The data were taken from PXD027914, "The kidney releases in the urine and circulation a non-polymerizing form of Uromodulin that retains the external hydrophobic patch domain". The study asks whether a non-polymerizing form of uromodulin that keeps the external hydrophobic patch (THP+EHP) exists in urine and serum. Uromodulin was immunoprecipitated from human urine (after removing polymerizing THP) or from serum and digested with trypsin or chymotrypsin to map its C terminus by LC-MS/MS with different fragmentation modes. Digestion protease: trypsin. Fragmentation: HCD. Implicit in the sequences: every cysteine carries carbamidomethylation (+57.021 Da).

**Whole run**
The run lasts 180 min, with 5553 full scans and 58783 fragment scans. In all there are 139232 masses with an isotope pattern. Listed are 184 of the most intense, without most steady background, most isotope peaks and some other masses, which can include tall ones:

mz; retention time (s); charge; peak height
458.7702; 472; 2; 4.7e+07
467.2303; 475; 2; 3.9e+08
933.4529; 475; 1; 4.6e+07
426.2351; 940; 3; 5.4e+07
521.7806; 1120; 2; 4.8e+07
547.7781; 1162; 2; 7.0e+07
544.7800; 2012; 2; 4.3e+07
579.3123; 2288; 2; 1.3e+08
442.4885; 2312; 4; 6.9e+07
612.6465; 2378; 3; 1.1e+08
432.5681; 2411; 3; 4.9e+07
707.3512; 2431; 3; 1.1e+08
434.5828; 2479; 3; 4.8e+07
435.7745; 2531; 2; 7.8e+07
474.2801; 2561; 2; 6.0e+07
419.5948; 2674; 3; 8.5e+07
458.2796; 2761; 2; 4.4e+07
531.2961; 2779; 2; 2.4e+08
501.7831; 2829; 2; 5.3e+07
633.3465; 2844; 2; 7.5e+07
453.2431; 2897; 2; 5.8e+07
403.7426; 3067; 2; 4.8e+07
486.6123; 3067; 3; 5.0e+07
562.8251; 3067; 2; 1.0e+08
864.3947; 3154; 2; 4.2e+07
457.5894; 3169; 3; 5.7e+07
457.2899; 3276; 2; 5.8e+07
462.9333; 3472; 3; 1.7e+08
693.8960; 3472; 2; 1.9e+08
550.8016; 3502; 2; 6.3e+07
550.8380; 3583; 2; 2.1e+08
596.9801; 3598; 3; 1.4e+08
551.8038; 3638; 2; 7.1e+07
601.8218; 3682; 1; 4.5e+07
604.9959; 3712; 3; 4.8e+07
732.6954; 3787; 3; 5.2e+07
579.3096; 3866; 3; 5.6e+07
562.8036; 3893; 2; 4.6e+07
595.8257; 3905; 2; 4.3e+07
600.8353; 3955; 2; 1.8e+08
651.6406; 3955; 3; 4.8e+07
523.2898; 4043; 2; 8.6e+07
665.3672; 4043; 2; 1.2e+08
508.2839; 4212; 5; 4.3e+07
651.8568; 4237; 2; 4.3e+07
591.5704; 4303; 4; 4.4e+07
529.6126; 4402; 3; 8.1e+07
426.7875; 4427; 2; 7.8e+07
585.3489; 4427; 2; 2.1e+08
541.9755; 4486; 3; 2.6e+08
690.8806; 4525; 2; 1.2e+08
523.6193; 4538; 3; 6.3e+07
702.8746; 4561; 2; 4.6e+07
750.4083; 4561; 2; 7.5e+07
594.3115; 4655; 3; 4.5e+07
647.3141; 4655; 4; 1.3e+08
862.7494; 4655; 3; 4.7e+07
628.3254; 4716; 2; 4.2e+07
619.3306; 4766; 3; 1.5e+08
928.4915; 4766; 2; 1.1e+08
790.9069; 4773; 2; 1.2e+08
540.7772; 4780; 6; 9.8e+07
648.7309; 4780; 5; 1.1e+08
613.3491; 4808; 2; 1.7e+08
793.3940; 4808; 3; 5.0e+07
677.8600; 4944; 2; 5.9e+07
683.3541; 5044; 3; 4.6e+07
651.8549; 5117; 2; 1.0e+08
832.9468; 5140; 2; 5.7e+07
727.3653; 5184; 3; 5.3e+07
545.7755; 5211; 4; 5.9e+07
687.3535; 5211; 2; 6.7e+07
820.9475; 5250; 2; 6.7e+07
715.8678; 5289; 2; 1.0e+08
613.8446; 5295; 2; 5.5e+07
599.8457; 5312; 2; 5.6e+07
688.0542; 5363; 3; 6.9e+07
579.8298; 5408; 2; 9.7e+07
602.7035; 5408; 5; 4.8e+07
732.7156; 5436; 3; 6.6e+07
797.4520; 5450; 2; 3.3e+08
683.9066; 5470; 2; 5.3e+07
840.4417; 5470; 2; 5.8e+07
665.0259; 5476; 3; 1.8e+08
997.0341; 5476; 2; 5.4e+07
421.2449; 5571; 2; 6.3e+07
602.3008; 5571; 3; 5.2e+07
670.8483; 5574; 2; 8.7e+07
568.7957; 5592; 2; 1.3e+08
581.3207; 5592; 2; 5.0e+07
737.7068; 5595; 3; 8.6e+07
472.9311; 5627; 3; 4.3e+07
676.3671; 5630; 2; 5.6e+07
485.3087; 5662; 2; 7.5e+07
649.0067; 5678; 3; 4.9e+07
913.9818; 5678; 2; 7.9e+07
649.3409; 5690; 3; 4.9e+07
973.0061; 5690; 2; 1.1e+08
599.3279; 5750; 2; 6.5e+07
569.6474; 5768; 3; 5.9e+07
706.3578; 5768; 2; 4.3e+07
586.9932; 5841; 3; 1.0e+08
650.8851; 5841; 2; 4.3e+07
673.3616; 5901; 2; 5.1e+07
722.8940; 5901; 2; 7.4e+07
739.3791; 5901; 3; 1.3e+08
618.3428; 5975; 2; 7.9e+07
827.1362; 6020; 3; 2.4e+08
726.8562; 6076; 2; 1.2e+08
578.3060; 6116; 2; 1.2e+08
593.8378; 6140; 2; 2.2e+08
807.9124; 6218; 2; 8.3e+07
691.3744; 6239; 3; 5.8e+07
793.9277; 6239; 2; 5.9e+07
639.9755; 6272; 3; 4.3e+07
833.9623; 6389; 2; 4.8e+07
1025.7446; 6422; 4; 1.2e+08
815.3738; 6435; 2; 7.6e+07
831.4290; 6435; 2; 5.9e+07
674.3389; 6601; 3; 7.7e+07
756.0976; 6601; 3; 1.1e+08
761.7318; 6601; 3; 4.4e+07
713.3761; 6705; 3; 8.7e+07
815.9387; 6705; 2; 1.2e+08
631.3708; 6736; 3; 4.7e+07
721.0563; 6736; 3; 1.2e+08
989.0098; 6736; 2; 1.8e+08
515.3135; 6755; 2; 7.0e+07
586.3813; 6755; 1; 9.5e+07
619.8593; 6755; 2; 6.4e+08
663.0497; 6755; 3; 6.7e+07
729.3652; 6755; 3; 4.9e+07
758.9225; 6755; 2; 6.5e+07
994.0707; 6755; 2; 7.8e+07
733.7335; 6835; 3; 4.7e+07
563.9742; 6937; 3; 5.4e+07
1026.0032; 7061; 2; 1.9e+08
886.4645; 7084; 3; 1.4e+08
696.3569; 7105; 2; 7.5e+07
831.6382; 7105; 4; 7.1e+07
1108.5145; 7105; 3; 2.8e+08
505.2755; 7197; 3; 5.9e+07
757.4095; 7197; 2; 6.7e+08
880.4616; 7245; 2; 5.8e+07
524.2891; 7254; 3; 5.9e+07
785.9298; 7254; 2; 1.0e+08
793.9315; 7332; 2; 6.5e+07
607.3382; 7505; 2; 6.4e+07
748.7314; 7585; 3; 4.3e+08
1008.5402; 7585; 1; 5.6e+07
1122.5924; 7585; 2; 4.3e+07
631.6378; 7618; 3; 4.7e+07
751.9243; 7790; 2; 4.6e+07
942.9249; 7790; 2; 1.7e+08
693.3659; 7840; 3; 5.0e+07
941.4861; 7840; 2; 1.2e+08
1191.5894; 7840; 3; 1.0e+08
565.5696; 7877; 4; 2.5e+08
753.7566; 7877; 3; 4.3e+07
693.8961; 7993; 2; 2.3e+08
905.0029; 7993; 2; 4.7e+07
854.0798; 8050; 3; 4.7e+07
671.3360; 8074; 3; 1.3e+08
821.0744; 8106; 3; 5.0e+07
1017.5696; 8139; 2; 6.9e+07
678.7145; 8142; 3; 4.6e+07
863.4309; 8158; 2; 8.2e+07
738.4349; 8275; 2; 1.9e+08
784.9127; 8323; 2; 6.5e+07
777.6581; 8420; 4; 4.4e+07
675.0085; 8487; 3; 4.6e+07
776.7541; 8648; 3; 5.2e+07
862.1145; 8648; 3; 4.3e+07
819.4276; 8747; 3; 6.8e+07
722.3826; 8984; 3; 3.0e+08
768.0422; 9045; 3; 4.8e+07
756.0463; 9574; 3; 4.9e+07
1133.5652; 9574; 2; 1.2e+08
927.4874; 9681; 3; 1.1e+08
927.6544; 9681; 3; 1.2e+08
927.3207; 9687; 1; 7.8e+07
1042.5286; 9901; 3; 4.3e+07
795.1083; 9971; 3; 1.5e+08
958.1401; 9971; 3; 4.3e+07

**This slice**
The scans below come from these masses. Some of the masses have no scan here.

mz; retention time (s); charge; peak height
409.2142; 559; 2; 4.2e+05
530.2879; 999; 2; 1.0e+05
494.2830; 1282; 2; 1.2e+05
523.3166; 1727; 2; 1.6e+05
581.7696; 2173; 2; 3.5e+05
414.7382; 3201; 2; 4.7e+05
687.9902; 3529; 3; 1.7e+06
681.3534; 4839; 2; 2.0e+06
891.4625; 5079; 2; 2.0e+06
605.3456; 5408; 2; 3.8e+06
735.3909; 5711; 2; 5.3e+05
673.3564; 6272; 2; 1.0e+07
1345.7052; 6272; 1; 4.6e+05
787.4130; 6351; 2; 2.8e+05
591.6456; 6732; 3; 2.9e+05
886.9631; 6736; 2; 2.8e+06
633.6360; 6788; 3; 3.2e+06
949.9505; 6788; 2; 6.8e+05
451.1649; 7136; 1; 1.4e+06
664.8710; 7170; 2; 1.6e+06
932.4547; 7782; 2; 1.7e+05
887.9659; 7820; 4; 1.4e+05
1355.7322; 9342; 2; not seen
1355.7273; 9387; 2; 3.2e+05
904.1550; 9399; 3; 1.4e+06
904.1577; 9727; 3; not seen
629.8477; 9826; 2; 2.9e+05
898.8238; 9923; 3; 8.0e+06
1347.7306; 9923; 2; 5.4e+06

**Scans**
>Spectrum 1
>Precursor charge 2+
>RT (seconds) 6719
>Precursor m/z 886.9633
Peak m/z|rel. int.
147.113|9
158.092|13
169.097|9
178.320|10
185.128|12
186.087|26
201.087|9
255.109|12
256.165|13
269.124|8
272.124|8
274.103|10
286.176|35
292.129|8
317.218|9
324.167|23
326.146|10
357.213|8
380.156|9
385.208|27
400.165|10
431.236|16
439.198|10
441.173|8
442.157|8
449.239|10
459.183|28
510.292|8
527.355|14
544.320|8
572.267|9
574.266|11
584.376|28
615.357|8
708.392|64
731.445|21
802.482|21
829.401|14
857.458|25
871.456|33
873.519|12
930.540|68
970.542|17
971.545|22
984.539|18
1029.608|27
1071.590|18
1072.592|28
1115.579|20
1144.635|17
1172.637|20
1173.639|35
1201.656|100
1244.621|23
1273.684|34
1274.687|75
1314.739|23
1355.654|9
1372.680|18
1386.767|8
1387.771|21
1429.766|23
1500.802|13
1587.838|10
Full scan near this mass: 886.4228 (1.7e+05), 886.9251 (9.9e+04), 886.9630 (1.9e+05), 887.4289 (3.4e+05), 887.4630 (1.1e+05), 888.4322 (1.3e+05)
Possible peptides:
  NASADIGDVGAAFGPIAVK, probability 99%
Interpreted peaks:
147.113 → y1
158.092 → a2
186.087 → b2
255.109 → b3-H2O
272.124 → int GDV
274.103 → int SAD
317.218 → y3
326.146 → b4-H2O
385.208 → int IGDV
441.173 → b5-H2O
442.157 → b5-NH3
459.183 → b5
527.355 → y5
572.267 → b6
584.376 → y6
731.445 → y7
802.482 → y8
873.519 → y9
930.540 → y10
1029.608 → y11
1144.635 → y12
1201.656 → y13
1314.739 → y14
1429.766 → y15
1500.802 → y16
1587.838 → y17

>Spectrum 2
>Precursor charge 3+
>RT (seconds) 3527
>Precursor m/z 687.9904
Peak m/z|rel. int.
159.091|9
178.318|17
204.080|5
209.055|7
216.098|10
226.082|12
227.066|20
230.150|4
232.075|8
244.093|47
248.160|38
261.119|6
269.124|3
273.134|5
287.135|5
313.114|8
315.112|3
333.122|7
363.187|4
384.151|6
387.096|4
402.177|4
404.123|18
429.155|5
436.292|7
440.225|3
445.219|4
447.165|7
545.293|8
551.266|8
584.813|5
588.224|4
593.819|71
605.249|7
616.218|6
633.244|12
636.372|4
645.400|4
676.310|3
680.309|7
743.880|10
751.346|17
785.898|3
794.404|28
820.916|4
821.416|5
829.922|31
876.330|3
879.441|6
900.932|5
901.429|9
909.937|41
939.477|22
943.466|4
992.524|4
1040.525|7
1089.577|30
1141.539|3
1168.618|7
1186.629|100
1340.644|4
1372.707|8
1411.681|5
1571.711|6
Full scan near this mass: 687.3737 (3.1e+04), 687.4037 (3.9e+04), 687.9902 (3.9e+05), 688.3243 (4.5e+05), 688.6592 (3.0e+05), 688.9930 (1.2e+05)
Possible peptides:
  DQCATNWPPLKAESTDTK, probability 99%
Interpreted peaks:
159.091 → immonium W
204.080 → int CA-CO
216.098 → a2
226.082 → b2-H2O
227.066 → b2-NH3
230.150 → y2-H2O
232.075 → int CA
244.093 → b2
248.160 → y2
269.124 → int ATN-H2O
287.135 → int ATN
315.112 → int CAT-H2O
333.122 → int CAT
363.187 → y3
387.096 → b3-NH3
402.177 → int TNW
404.123 → b3
436.292 → int PPLK
440.225 → y8^2
447.165 → int CATN
545.293 → y10^2
551.266 → y5
584.813 → y11-H2O^2
593.819 → y11^2
636.372 → int PPLKAE
680.309 → y6
743.880 → y13^2
751.346 → y7
785.898 → y14-NH3^2
794.404 → y14^2
820.916 → y15-H2O^2
821.416 → y15-NH3^2
829.922 → y15^2
876.330 → b7
879.441 → y8
900.932 → y16-H2O^2
901.429 → y16-NH3^2
909.937 → y16^2
992.524 → y9
1089.577 → y10
1168.618 → y11-H2O
1186.629 → y11
1372.707 → y12

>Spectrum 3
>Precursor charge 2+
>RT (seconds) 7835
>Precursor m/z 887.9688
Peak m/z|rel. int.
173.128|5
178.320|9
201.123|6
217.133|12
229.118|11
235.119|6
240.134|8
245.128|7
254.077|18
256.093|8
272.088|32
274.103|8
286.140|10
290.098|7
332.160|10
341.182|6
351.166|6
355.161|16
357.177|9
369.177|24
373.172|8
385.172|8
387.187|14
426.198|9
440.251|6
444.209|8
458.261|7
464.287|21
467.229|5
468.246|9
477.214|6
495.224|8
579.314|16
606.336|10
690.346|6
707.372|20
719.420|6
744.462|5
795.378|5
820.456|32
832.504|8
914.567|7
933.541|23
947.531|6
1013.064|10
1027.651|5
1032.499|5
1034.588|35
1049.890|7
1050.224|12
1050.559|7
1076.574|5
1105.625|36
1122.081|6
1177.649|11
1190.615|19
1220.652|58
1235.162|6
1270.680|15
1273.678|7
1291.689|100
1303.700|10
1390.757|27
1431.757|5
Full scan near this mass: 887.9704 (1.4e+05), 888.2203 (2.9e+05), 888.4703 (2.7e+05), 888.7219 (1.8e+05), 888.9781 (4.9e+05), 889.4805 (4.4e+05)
Possible peptides: not identified

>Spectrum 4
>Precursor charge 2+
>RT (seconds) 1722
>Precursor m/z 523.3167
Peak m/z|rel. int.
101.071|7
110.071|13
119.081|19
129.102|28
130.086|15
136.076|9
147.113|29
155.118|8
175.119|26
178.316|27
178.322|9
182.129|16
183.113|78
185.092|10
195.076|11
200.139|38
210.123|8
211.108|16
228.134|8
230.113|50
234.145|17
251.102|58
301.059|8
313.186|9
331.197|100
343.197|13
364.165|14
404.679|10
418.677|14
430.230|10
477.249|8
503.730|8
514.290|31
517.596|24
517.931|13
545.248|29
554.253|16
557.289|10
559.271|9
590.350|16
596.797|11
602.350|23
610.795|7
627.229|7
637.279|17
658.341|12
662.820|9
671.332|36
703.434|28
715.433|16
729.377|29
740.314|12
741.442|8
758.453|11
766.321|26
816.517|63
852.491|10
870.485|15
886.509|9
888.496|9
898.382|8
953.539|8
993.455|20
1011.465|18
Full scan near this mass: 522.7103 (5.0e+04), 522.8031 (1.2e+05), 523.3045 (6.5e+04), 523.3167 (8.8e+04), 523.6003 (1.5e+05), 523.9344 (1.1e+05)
Possible peptides:
  TQLLSDLKK, probability 99%
Interpreted peaks:
101.071 → immonium Q
129.102 → y1-H2O
130.086 → y1-NH3
147.113 → y1
230.113 → b2
343.197 → b3
590.350 → y5
658.341 → b6
703.434 → y6
816.517 → y7

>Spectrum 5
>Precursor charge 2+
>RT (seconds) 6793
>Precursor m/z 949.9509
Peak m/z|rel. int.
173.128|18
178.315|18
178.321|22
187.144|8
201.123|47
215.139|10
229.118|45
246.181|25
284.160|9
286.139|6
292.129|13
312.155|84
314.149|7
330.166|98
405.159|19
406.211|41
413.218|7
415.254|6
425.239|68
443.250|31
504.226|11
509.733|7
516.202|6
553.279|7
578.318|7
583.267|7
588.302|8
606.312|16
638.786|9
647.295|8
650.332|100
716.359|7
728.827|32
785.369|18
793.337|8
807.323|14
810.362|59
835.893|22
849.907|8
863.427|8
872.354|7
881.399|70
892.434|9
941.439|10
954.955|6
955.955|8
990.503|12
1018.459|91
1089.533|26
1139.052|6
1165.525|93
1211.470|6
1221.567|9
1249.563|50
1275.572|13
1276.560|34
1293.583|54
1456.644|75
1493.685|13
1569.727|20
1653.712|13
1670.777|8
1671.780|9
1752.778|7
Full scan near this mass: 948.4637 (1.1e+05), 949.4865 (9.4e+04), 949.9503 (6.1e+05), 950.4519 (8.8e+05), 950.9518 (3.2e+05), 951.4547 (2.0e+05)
Possible peptides:
  DLTLYQFHACPFCVK, probability 99%
Interpreted peaks:
187.144 → int LT-CO
201.123 → a2
215.139 → int LT
229.118 → b2
246.181 → y2
292.129 → int YQ
312.155 → b3-H2O
330.166 → b3
405.159 → int CPF
406.211 → y3
415.254 → a4
425.239 → b4-H2O
443.250 → b4
504.226 → int PFCV
509.733 → y8^2
516.202 → int FHAC
553.279 → y4
578.318 → a5
583.267 → y9^2
588.302 → b5-H2O
606.312 → b5
638.786 → y10-NH3^2
647.295 → y10^2
650.332 → y5
716.359 → b6-H2O
728.827 → y11^2
785.369 → y12^2
793.337 → y6-NH3
810.362 → y6
835.893 → y13^2
863.427 → b7-H2O
881.399 → y7
892.434 → y14^2
941.439 → precursor-NH3^2
1018.459 → y8
1089.533 → b9
1165.525 → y9
1221.567 → a10
1249.563 → b10
1276.560 → y10-NH3
1293.583 → y10
1456.644 → y11
1493.685 → b12
1569.727 → y12
1653.712 → b13
1670.777 → y13
1671.780 → y13 isotope
1752.778 → b14

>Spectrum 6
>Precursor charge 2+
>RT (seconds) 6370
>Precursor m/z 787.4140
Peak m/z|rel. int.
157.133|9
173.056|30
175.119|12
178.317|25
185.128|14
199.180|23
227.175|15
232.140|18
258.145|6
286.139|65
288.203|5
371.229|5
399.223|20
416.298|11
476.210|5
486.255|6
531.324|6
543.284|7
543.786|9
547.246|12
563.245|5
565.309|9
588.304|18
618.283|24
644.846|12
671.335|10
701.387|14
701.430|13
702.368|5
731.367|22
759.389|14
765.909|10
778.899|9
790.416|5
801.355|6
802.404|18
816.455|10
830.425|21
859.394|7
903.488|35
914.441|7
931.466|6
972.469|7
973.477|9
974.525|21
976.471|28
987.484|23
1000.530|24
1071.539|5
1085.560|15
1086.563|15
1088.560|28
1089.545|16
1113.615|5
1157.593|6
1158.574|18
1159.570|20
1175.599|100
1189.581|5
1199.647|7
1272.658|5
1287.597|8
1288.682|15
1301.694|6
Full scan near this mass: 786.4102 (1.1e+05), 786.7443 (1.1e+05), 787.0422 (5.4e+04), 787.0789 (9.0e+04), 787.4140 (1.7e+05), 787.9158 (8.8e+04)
Possible peptides:
  (carb)-ELISNASDAVDKLR, probability 90%
Interpreted peaks:
173.056 → b1
175.119 → y1
199.180 → int LI-CO
227.175 → int LI
258.145 → a2
286.139 → b2
288.203 → y2
371.229 → a3
399.223 → b3
416.298 → y3
486.255 → b4
531.324 → y4
588.304 → y11^2
644.846 → y12^2
671.335 → b6
701.387 → y13^2
701.430 → y6
778.899 → precursor-NH3^2
816.455 → y7
903.488 → y8
974.525 → y9
1071.539 → y10-NH3
1088.560 → y10
1157.593 → y11-H2O
1158.574 → y11-NH3
1159.570 → y11-NH3 isotope
1175.599 → y11
1288.682 → y12

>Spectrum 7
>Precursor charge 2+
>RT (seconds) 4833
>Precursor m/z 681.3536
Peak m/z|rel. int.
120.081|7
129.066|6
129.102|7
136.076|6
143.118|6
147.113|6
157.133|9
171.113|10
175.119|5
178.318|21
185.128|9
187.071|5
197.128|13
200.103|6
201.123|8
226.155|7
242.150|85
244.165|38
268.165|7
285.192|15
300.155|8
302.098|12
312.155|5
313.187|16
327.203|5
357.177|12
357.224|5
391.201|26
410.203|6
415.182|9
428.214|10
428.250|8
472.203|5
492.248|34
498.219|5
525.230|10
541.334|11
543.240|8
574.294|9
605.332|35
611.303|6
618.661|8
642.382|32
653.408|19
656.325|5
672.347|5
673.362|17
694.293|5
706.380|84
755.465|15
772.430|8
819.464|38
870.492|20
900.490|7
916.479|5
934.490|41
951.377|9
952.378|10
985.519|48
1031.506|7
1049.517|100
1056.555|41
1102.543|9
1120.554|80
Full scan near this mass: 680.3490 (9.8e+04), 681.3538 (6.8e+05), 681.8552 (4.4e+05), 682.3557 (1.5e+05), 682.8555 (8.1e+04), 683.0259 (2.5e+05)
Possible peptides:
  AGLADDLTLTM(ox)PK, probability 99%
Interpreted peaks:
129.066 → b2
129.102 → y1-H2O
143.118 → int GL-CO
147.113 → y1
157.133 → int LA-CO
171.113 → int GL
185.128 → int LA
187.071 → int AD
226.155 → y2-H2O
242.150 → b3
244.165 → y2
285.192 → a4
300.155 → int LAD
302.098 → int ADD
313.187 → b4
327.203 → y3-CH4SO
391.201 → y3
410.203 → b5-H2O
415.182 → int LADD
428.214 → b5
428.250 → y4-CH4SO
492.248 → y4
525.230 → b6-H2O
541.334 → y5-CH4SO
543.240 → b6
605.332 → y5
642.382 → y6-CH4SO
656.325 → b7
672.347 → precursor-H2O^2
706.380 → y6
755.465 → y7-CH4SO
819.464 → y7
870.492 → y8-CH4SO
916.479 → y8-H2O
934.490 → y8
985.519 → y9-CH4SO
1031.506 → y9-H2O
1049.517 → y9
1056.555 → y10-CH4SO
1102.543 → y10-H2O
1120.554 → y10
Apparently also in the isolation window: DLQTNVDSAQAQVVAEQAR, charge 3, m/z 681.68; its peaks: y1 175.119, b3 357.177, y5 574.294, y6 673.362, y7 772.430, y8 900.490

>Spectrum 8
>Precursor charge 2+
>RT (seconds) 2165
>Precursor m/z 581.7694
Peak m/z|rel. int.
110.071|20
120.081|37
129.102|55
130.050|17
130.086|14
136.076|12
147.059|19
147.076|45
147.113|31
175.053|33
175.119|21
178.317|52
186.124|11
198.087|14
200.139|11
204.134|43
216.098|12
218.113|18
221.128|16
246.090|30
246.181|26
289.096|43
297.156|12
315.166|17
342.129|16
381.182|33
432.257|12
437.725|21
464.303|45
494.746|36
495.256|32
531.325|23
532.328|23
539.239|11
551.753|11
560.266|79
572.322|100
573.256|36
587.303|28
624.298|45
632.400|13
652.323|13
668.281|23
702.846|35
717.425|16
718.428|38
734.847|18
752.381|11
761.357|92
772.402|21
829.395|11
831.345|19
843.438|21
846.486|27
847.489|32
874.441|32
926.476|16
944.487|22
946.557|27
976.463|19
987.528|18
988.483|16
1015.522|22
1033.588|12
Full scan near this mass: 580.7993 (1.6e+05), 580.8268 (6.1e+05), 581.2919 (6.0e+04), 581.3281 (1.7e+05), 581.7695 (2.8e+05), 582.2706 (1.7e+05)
Possible peptides:
  KADADDSQQGK, probability 90%
Interpreted peaks:
129.102 → y1-H2O
130.086 → y1-NH3
147.113 → y1
186.124 → y2-H2O
200.139 → b2
204.134 → y2
297.156 → b3-H2O
315.166 → b3
573.256 → precursor-NH3^2
831.345 → b8

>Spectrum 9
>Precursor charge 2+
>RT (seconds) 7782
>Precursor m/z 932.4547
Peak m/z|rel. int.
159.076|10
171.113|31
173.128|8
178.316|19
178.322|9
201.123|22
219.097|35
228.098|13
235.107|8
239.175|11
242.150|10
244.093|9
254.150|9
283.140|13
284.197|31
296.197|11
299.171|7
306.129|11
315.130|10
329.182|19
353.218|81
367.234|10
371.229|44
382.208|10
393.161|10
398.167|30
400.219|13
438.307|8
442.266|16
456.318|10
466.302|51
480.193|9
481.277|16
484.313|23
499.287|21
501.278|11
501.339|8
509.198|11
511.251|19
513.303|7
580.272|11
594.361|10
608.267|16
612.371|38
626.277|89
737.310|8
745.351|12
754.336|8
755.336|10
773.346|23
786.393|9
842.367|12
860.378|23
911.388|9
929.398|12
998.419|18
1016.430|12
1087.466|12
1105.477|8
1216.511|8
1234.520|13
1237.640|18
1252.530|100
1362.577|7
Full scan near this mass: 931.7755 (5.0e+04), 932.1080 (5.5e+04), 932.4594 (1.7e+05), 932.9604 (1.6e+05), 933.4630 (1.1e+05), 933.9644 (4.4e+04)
Possible peptides:
  AVISLQPGQDLDFSSSAE, probability 95%
Interpreted peaks:
159.076 → int SA
171.113 → b2
173.128 → int IS-CO
201.123 → int IS
219.097 → y2
235.107 → int FS
242.150 → int LQ
244.093 → int QD
283.140 → int QPG
284.197 → b3
306.129 → y3
329.182 → int SLQ
353.218 → b4-H2O
371.229 → b4
393.161 → y4
398.167 → int PGQD
442.266 → int ISLQ
456.318 → a5
466.302 → b5-H2O
480.193 → y5
484.313 → b5
511.251 → int PGQDL
594.361 → b6-H2O
612.371 → b6
626.277 → int PGQDLD
1234.520 → y12-H2O
1237.640 → b12
1252.530 → y12
1362.577 → y13-H2O

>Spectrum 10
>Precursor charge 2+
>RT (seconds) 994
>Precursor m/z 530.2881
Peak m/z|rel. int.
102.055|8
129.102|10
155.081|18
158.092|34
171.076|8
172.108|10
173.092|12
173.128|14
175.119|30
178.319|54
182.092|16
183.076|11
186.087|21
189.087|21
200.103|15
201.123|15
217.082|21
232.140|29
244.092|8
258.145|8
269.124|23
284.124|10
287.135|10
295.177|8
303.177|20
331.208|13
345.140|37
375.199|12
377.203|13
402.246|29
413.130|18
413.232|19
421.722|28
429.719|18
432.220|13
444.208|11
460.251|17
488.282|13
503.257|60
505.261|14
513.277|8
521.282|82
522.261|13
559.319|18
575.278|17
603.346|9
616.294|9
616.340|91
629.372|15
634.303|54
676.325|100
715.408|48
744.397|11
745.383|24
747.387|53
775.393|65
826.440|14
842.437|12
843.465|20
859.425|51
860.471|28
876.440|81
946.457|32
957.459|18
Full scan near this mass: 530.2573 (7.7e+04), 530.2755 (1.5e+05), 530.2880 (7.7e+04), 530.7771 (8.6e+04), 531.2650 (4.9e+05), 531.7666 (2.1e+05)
Possible peptides:
  QAIIEQTEK, probability 99%
Interpreted peaks:
102.055 → immonium E
129.102 → y1-H2O
172.108 → a2
182.092 → b2-H2O
183.076 → b2-NH3
200.103 → b2
258.145 → y2-H2O
295.177 → b3-H2O
377.203 → y3
505.261 → y4
521.282 → precursor-H2O^2
616.294 → y5-H2O
634.303 → y5
747.387 → y6
860.471 → y7
Apparently also in the isolation window: NATVTDVEGR, charge 2, m/z 531.26; its peaks: y1 175.119, b2 186.087, y2 232.140, b3 287.135, y4 460.251, y5 575.278, y6 676.325, y7 775.393, y8 876.440

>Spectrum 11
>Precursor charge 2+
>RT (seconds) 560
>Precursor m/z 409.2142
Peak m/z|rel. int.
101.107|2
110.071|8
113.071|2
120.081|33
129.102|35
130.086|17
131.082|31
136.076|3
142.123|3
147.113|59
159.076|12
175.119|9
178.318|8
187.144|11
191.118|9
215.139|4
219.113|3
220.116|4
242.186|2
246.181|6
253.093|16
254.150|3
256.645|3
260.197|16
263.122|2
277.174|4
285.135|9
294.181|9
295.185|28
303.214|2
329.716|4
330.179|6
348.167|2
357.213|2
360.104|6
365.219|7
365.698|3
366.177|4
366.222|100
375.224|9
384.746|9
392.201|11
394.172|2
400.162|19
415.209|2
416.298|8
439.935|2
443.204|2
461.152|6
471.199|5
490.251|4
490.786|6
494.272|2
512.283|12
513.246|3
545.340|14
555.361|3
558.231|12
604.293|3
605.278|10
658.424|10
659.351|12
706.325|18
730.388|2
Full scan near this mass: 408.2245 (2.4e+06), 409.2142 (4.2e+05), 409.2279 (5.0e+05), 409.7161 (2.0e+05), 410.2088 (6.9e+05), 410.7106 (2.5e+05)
Possible peptides:
  SAFHDLK, probability 99%
Interpreted peaks:
101.107 → immonium K
110.071 → immonium H
120.081 → immonium F
129.102 → y1-H2O
130.086 → y1-NH3
131.082 → a2
147.113 → y1
159.076 → b2
242.186 → y2-H2O
256.645 → y4^2
260.197 → y2
330.179 → y5^2
357.213 → y3-H2O
365.698 → y6^2
366.177 → int HDL
375.224 → y3
400.162 → int FHD
415.209 → a4
443.204 → b4
471.199 → int AFHD
494.272 → y4-H2O
512.283 → y4
513.246 → int FHDL
558.231 → b5
659.351 → y5
730.388 → y6

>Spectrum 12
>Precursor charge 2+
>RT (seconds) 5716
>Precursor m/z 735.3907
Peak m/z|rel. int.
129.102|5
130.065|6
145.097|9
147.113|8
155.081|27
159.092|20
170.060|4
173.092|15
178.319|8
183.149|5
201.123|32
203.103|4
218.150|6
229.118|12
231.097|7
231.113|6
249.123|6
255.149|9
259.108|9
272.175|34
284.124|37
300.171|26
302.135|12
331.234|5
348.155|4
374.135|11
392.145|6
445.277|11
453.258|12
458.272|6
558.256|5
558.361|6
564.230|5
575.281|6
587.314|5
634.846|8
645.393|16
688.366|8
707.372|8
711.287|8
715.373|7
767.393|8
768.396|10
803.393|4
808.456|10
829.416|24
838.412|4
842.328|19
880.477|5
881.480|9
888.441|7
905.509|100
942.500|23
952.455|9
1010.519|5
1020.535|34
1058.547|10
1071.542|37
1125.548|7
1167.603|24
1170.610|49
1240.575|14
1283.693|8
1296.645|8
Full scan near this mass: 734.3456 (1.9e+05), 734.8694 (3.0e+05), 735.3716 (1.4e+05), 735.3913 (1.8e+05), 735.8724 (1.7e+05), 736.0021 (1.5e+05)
Possible peptides:
  WLVELNQESVPR, probability 99%
Interpreted peaks:
159.092 → immonium W
272.175 → y2
300.171 → b2
458.272 → y4
587.314 → y5
715.373 → y6
829.416 → y7
942.500 → y8
1071.542 → y9
1170.610 → y10
1283.693 → y11
Apparently also in the isolation window: ATEFDPYSLNLAK, charge 2, m/z 734.87; its peaks: y1 147.113, b2 173.092, y2 218.150, b3 302.135, y3 331.234, y4 445.277, y5 558.361, b5 564.230, y6 645.393, y7 808.456, y8 905.509, y9 1020.535, y10 1167.603, y11 1296.645

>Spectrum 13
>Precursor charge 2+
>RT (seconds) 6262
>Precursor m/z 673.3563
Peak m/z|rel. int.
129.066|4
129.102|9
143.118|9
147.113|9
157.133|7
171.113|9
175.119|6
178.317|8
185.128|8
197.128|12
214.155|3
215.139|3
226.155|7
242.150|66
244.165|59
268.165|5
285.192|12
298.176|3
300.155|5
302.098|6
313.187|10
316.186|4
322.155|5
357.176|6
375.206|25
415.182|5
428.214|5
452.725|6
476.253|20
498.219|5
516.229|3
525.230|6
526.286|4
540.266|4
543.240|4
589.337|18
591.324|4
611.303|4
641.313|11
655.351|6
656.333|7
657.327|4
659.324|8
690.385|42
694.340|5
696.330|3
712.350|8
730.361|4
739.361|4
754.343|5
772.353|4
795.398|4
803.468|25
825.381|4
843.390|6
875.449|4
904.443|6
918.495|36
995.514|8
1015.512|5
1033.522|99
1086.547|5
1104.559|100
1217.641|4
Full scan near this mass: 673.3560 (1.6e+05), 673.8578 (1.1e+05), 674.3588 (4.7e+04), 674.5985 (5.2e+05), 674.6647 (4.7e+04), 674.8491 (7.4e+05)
Against scan 7, the neutral mass is about 15.99 Da lighter. Shared peaks include that scan's b2, b3, b4, b5, b6, y1 and y2. Shifted by that mass: that scan's y3 to 375.206, y4 to 476.253, y5 to 589.337, y6 to 690.385, y7 to 803.468.
Possible peptides:
  AGLADDLTLTMPK, probability 99%
Interpreted peaks:
129.066 → b2
129.102 → y1-H2O
143.118 → int GL-CO
147.113 → y1
157.133 → int LA-CO
171.113 → int GL
185.128 → int LA
197.128 → int LT-H2O
214.155 → a3
215.139 → int LT
226.155 → y2-H2O
242.150 → b3
244.165 → y2
285.192 → a4
298.176 → int TLT-H2O
300.155 → int LAD
302.098 → int ADD
313.187 → b4
316.186 → int TLT
357.176 → int GLAD
375.206 → y3
415.182 → int LADD
428.214 → b5
476.253 → y4
525.230 → b6-H2O
543.240 → b6
589.337 → y5
690.385 → y6
739.361 → b8-H2O
803.468 → y7
918.495 → y8
1015.512 → y9-H2O
1033.522 → y9
1086.547 → y10-H2O
1104.559 → y10
1217.641 → y11

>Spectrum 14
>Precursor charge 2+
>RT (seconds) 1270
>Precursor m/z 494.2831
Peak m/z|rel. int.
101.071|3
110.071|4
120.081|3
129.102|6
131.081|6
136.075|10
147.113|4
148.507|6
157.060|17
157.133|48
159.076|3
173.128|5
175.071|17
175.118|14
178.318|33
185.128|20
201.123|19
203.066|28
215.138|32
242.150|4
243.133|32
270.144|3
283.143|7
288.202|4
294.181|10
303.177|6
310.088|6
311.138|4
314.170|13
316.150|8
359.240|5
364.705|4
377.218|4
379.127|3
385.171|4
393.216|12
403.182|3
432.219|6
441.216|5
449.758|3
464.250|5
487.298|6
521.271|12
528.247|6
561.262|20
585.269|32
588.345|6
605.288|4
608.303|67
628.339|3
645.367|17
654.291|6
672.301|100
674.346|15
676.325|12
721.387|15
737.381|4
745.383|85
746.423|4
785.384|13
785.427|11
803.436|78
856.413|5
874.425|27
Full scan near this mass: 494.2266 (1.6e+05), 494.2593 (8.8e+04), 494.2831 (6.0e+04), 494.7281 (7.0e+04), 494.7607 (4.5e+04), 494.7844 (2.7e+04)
Possible peptides:
  ALGTGTQAIR, probability 99%
Interpreted peaks:
101.071 → immonium Q
157.133 → a2
175.118 → y1
185.128 → b2
242.150 → b3
288.202 → y2
359.240 → y3
364.705 → y7-H2O^2
393.216 → y8-H2O^2
449.758 → y9-H2O^2
487.298 → y4
588.345 → y5
628.339 → y6-NH3
645.367 → y6
785.427 → y8-H2O
803.436 → y8
Apparently also in the isolation window: SDISGSM(ox)FK, charge 2, m/z 494.23; its peaks: y1 147.113, b2 203.066, y2 294.181, b3 316.150, b4 403.182, y3 441.216, y4 528.247, y5 585.269, y6 672.301, y7 785.384

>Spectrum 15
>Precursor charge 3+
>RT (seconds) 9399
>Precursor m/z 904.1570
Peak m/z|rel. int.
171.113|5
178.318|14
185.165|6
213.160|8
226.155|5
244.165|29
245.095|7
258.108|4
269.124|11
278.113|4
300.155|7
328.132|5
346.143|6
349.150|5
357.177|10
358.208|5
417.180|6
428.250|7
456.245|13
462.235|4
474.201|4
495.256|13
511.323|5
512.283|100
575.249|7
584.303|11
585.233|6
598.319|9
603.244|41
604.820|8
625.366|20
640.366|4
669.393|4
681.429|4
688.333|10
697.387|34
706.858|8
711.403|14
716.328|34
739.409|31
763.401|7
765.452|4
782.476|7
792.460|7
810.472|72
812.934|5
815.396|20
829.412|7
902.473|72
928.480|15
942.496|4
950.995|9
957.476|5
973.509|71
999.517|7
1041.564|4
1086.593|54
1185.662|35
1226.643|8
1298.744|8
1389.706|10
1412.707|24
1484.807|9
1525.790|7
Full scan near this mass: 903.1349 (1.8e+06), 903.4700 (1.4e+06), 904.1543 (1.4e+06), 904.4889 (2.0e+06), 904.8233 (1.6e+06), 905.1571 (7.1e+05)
Possible peptides:
  VAEGVQLLPM(ox)TAGEIVLAYNLPGNPK, probability 99%
Interpreted peaks:
171.113 → b2
185.165 → int IV-CO
213.160 → int IV
226.155 → y2-H2O
244.165 → y2
245.095 → int PM(ox)
258.108 → int AEG
269.124 → int PGN
278.113 → int YN
300.155 → b3
328.132 → int PM(ox)T-H2O
346.143 → int PM(ox)T
349.150 → int AYN
357.177 → b4
358.208 → y3
417.180 → int PM(ox)TA
428.250 → a5
456.245 → b5
462.235 → int LAYN
474.201 → int PM(ox)TAG
495.256 → y5-NH3
512.283 → y5
584.303 → b6
603.244 → int PM(ox)TAGE
625.366 → y6
669.393 → a7
697.387 → b7
739.409 → y7
782.476 → a8
792.460 → b8-H2O
810.472 → b8
902.473 → y8
950.995 → y18^2
973.509 → y9
1086.593 → y10
1185.662 → y11
1226.643 → b12
1298.744 → y12
1412.707 → b14
1484.807 → y14
1525.790 → b15

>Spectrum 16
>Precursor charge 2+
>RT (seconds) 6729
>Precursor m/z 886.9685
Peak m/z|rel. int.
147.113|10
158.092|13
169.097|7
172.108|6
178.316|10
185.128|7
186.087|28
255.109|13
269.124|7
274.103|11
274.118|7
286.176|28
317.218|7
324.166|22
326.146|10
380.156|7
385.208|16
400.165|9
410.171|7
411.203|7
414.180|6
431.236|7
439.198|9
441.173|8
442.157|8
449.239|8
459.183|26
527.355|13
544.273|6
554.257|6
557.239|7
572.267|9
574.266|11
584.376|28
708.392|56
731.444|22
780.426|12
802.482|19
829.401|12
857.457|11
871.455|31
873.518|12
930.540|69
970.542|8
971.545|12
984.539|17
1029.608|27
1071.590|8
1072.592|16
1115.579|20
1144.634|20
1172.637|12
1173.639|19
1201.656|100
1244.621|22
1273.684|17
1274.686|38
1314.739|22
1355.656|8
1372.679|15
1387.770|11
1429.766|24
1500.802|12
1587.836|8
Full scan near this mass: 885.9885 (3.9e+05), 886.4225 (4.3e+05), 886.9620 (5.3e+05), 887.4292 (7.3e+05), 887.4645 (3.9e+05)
The same precursor as scan 1 and at about the same time. The peaks in common include scan 1's y10, y11, y12, y13, y14, y15, y16 and y17.
Possible peptides:
  NASADIGDVGAAFGPIAVK, probability 90%
Interpreted peaks:
147.113 → y1
158.092 → a2
185.128 → int IA
186.087 → b2
255.109 → b3-H2O
274.103 → int SAD
317.218 → y3
326.146 → b4-H2O
385.208 → int IGDV
441.173 → b5-H2O
442.157 → b5-NH3
459.183 → b5
527.355 → y5
544.273 → a6
554.257 → b6-H2O
572.267 → b6
584.376 → y6
731.444 → y7
802.482 → y8
873.518 → y9
930.540 → y10
1029.608 → y11
1144.634 → y12
1201.656 → y13
1314.739 → y14
1429.766 → y15
1500.802 → y16
1587.836 → y17

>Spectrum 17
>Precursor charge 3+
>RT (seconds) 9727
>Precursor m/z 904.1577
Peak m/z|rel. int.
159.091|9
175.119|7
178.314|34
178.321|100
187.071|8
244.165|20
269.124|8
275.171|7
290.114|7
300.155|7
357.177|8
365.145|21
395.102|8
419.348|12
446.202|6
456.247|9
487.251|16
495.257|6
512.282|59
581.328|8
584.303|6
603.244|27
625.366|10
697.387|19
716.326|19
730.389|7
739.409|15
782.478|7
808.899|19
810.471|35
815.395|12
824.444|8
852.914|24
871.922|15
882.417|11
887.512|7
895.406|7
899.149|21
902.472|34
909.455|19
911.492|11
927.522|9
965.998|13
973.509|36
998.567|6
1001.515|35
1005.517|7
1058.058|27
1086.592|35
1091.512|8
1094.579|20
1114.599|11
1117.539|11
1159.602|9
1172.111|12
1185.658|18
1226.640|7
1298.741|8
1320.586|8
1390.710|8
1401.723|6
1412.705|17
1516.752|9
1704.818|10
Same precursor as scan 15, but 5 min later. Shared peaks include that scan's y5, y6, y7, y8, y9, y10, y11 and y12.
Possible peptides:
  VAEGVQLLPM(ox)TAGEIVLAYNLPGNPK, probability 99%
Interpreted peaks:
244.165 → y2
269.124 → int PGN
300.155 → b3
357.177 → b4
456.247 → b5
495.257 → y5-NH3
512.282 → y5
584.303 → b6
603.244 → int PM(ox)TAGE
625.366 → y6
697.387 → b7
739.409 → y7
782.478 → a8
810.471 → b8
902.472 → y8
973.509 → y9
1086.592 → y10
1185.658 → y11
1226.640 → b12
1298.741 → y12
1412.705 → b14
Apparently also in the isolation window: ELKDIIAILGMDELSEADKQLVNR, charge 3, m/z 905.15; its peaks: y1 175.119, y10 1159.602, y12 1401.723, y13 1516.752, y15 1704.818

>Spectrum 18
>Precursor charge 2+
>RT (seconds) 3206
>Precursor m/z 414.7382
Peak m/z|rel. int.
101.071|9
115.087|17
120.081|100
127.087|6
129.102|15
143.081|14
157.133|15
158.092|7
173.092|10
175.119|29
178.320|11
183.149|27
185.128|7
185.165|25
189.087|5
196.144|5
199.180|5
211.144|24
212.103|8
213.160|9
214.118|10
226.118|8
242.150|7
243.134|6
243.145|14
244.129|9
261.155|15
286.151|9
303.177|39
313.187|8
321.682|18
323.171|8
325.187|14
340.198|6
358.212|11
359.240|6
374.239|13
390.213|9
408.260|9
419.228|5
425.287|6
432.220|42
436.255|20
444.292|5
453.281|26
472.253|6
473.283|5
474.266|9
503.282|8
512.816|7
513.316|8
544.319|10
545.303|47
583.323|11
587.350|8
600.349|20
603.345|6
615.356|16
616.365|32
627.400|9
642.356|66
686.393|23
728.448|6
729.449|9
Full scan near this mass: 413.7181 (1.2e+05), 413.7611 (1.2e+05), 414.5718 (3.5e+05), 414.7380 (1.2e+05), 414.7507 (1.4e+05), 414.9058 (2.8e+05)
Possible peptides:
  (carb)-VAAANALR, probability 40%
Interpreted peaks:
115.087 → a1
143.081 → b1
158.092 → y1-NH3
175.119 → y1
214.118 → b2
359.240 → y3
473.283 → y4
544.319 → y5
615.356 → y6
686.393 → y7

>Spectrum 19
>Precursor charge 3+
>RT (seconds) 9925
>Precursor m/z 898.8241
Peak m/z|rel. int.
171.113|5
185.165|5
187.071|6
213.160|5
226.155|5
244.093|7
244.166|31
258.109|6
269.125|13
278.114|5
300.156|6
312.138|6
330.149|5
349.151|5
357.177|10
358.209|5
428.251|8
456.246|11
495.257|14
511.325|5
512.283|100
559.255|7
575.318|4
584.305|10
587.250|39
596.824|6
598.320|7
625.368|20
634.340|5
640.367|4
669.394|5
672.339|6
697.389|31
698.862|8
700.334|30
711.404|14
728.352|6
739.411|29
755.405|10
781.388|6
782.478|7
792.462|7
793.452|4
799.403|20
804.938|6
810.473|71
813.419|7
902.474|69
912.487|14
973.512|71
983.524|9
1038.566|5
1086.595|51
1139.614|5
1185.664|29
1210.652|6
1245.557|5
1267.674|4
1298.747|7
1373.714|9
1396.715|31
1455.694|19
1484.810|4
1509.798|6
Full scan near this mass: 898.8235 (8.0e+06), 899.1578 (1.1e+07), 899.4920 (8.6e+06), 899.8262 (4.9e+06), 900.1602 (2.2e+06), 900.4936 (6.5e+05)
Relative to scan 15, this peptide measures about 16.00 Da lighter. The peaks in common include that scan's y6, y7, y8, y9, y10, y11, y12 and y14. Moved by the same mass: that scan's b12 to 1210.652, b14 to 1396.715, b15 to 1509.798.
Possible peptides:
  VAEGVQLLPMTAGEIVLAYNLPGNPK, probability 99%
Interpreted peaks:
171.113 → b2
185.165 → int IV-CO
187.071 → int EG
213.160 → int IV
226.155 → y2-H2O
244.166 → y2
258.109 → int AEG
269.125 → int PGN
278.114 → int YN
300.156 → b3
312.138 → int PMT-H2O
330.149 → int PMT
349.151 → int AYN
357.177 → b4
358.209 → y3
428.251 → a5
456.246 → b5
495.257 → y5-NH3
512.283 → y5
584.305 → b6
587.250 → int PMTAGE
625.368 → y6
669.394 → a7
697.389 → b7
739.411 → y7
782.478 → a8
792.462 → b8-H2O
793.452 → b8-NH3
810.473 → b8
902.474 → y8
973.512 → y9
1038.566 → b10
1086.595 → y10
1139.614 → b11
1185.664 → y11
1210.652 → b12
1267.674 → b13
1298.747 → y12
1396.715 → b14
1484.810 → y14
1509.798 → b15

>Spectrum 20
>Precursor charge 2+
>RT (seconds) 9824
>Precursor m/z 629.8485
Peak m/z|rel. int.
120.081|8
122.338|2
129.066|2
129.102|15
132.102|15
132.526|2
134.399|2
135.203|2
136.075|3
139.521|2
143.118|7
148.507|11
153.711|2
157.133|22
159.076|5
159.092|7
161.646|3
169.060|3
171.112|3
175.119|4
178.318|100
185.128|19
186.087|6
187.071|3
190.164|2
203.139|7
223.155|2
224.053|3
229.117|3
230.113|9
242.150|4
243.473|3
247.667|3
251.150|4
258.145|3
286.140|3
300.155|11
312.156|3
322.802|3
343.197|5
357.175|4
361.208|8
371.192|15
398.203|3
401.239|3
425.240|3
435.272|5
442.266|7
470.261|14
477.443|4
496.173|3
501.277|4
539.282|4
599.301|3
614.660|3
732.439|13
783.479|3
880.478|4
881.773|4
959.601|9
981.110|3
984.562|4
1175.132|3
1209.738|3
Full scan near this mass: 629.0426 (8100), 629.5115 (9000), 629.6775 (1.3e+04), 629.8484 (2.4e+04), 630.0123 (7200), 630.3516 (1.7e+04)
Possible peptides: no reliable match

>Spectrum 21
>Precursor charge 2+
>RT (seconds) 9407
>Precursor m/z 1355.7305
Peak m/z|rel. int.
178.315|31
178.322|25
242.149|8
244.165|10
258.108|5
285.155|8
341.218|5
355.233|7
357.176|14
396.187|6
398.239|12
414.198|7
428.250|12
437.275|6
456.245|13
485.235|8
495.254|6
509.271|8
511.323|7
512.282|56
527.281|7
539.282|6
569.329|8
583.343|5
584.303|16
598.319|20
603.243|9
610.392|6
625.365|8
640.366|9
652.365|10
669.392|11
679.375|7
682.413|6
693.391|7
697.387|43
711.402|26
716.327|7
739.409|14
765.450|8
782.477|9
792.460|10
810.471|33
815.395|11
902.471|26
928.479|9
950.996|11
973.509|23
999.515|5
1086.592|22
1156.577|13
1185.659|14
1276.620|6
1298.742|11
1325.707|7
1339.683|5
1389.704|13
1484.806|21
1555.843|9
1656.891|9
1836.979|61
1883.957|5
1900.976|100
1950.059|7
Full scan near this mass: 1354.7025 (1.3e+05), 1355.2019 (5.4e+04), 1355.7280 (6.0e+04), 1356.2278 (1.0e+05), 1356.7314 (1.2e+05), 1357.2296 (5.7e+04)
Same neutral mass as scan 15, in a different charge state and at about the same time. Shared peaks include scan 15's y7, y8, y9, y10, y11, y12, y14 and y18^2.
Possible peptides:
  VAEGVQLLPM(ox)TAGEIVLAYNLPGNPK, probability 99%
Interpreted peaks:
242.149 → int QL
244.165 → y2
258.108 → int AEG
285.155 → int GVQ
341.218 → int VQL
355.233 → int QLL
357.176 → b4
398.239 → int GVQL
414.198 → int EGVQ
428.250 → a5
456.245 → b5
495.254 → y5-NH3
512.282 → y5
584.303 → b6
603.243 → int PM(ox)TAGE
625.365 → y6
669.392 → a7
679.375 → b7-H2O
697.387 → b7
739.409 → y7
782.477 → a8
792.460 → b8-H2O
810.471 → b8
902.471 → y8
950.996 → y18^2
973.509 → y9
1086.592 → y10
1185.659 → y11
1298.742 → y12
1484.806 → y14
1555.843 → y15
1656.891 → y16
1836.979 → y18-CH4SO
1883.957 → y18-NH3
1900.976 → y18
1950.059 → y19-CH4SO

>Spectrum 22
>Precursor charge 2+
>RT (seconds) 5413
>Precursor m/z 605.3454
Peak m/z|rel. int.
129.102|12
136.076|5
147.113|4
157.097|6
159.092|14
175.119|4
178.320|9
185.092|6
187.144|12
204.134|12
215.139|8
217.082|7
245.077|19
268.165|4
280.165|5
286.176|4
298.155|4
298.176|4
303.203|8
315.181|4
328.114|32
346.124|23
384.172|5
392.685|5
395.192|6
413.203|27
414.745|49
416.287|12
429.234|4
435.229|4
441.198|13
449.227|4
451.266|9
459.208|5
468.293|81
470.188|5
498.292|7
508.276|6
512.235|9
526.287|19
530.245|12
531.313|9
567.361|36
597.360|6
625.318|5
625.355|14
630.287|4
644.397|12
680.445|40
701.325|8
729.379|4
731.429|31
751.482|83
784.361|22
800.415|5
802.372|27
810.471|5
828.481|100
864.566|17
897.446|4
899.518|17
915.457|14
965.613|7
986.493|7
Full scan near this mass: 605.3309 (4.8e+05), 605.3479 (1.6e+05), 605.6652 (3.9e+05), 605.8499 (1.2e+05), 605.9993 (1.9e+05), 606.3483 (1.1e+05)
Possible peptides:
  DETIALVPPVR, probability 99%
Interpreted peaks:
175.119 → y1
187.144 → int TI-CO
215.139 → int TI
217.082 → a2
245.077 → b2
268.165 → int TIA-H2O
286.176 → int TIA
328.114 → b3-H2O
346.124 → b3
441.198 → b4-H2O
451.266 → y4-NH3
459.208 → b4
468.293 → y4
512.235 → b5-H2O
530.245 → b5
567.361 → y5
625.318 → b6-H2O
680.445 → y6
751.482 → y7
864.566 → y8
965.613 → y9
Apparently also in the isolation window: WKEGEATLAPSLDLVGK, charge 3, m/z 605.33; its peaks: y1 147.113, y2 204.134, y3 303.203, b2 315.181, y4 416.287, y5 531.313, b5 630.287, y6 644.397, b6 701.325, y7 731.429, b7 802.372, y8 828.481, y9 899.518, b8 915.457, b9 986.493

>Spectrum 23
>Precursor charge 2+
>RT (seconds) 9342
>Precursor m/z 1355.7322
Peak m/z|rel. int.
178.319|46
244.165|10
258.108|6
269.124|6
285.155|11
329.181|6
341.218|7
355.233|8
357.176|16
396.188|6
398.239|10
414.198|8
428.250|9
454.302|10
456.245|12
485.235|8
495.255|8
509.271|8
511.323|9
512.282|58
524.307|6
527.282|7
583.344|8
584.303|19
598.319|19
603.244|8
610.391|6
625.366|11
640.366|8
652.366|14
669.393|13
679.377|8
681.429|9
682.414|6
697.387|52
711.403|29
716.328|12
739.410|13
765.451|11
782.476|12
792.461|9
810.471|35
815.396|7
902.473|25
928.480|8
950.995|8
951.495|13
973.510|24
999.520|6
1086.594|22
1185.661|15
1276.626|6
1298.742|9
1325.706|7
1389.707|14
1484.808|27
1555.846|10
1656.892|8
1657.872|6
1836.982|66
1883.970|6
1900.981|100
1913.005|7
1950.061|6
Same neutral mass as scan 15, at another charge. Shared peaks include that scan's y7, y8, y9, y10, y11, y12, y14 and y18^2.
Possible peptides:
  VAEGVQLLPM(ox)TAGEIVLAYNLPGNPK, probability 99%
Interpreted peaks:
244.165 → y2
258.108 → int AEG
269.124 → int PGN
285.155 → int GVQ
329.181 → a4
341.218 → int VQL
355.233 → int QLL
357.176 → b4
398.239 → int GVQL
414.198 → int EGVQ
428.250 → a5
454.302 → int VQLL
456.245 → b5
495.255 → y5-NH3
512.282 → y5
584.303 → b6
603.244 → int PM(ox)TAGE
625.366 → y6
669.393 → a7
679.377 → b7-H2O
697.387 → b7
739.410 → y7
782.476 → a8
792.461 → b8-H2O
810.471 → b8
902.473 → y8
950.995 → y18^2
951.495 → y18^2 isotope
973.510 → y9
1086.594 → y10
1185.661 → y11
1298.742 → y12
1484.808 → y14
1555.846 → y15
1656.892 → y16
1836.982 → y18-CH4SO
1883.970 → y18-NH3
1900.981 → y18
1950.061 → y19-CH4SO

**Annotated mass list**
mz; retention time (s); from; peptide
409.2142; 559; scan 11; SAFHDLK
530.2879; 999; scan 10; QAIIEQTEK
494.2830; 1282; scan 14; ALGTGTQAIR
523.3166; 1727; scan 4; TQLLSDLKK
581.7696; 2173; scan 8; KADADDSQQGK
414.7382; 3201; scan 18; (carb)-VAAANALR (only a guess)
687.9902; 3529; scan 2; DQCATNWPPLKAESTDTK
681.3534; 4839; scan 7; AGLADDLTLTM(ox)PK
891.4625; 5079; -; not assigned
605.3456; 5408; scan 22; DETIALVPPVR
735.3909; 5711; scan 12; WLVELNQESVPR
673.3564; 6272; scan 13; AGLADDLTLTMPK
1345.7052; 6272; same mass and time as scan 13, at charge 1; AGLADDLTLTMPK
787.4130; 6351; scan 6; (carb)-ELISNASDAVDKLR
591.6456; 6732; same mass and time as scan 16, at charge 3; NASADIGDVGAAFGPIAVK
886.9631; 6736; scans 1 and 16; NASADIGDVGAAFGPIAVK
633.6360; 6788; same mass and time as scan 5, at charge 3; DLTLYQFHACPFCVK
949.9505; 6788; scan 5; DLTLYQFHACPFCVK
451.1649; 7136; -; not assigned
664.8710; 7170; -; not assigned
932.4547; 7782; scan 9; AVISLQPGQDLDFSSSAE
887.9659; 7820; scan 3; not assigned
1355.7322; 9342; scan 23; VAEGVQLLPM(ox)TAGEIVLAYNLPGNPK
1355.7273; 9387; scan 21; VAEGVQLLPM(ox)TAGEIVLAYNLPGNPK
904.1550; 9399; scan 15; VAEGVQLLPM(ox)TAGEIVLAYNLPGNPK
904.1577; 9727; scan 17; VAEGVQLLPM(ox)TAGEIVLAYNLPGNPK
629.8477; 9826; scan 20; not assigned
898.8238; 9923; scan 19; VAEGVQLLPMTAGEIVLAYNLPGNPK
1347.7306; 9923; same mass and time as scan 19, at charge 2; VAEGVQLLPMTAGEIVLAYNLPGNPK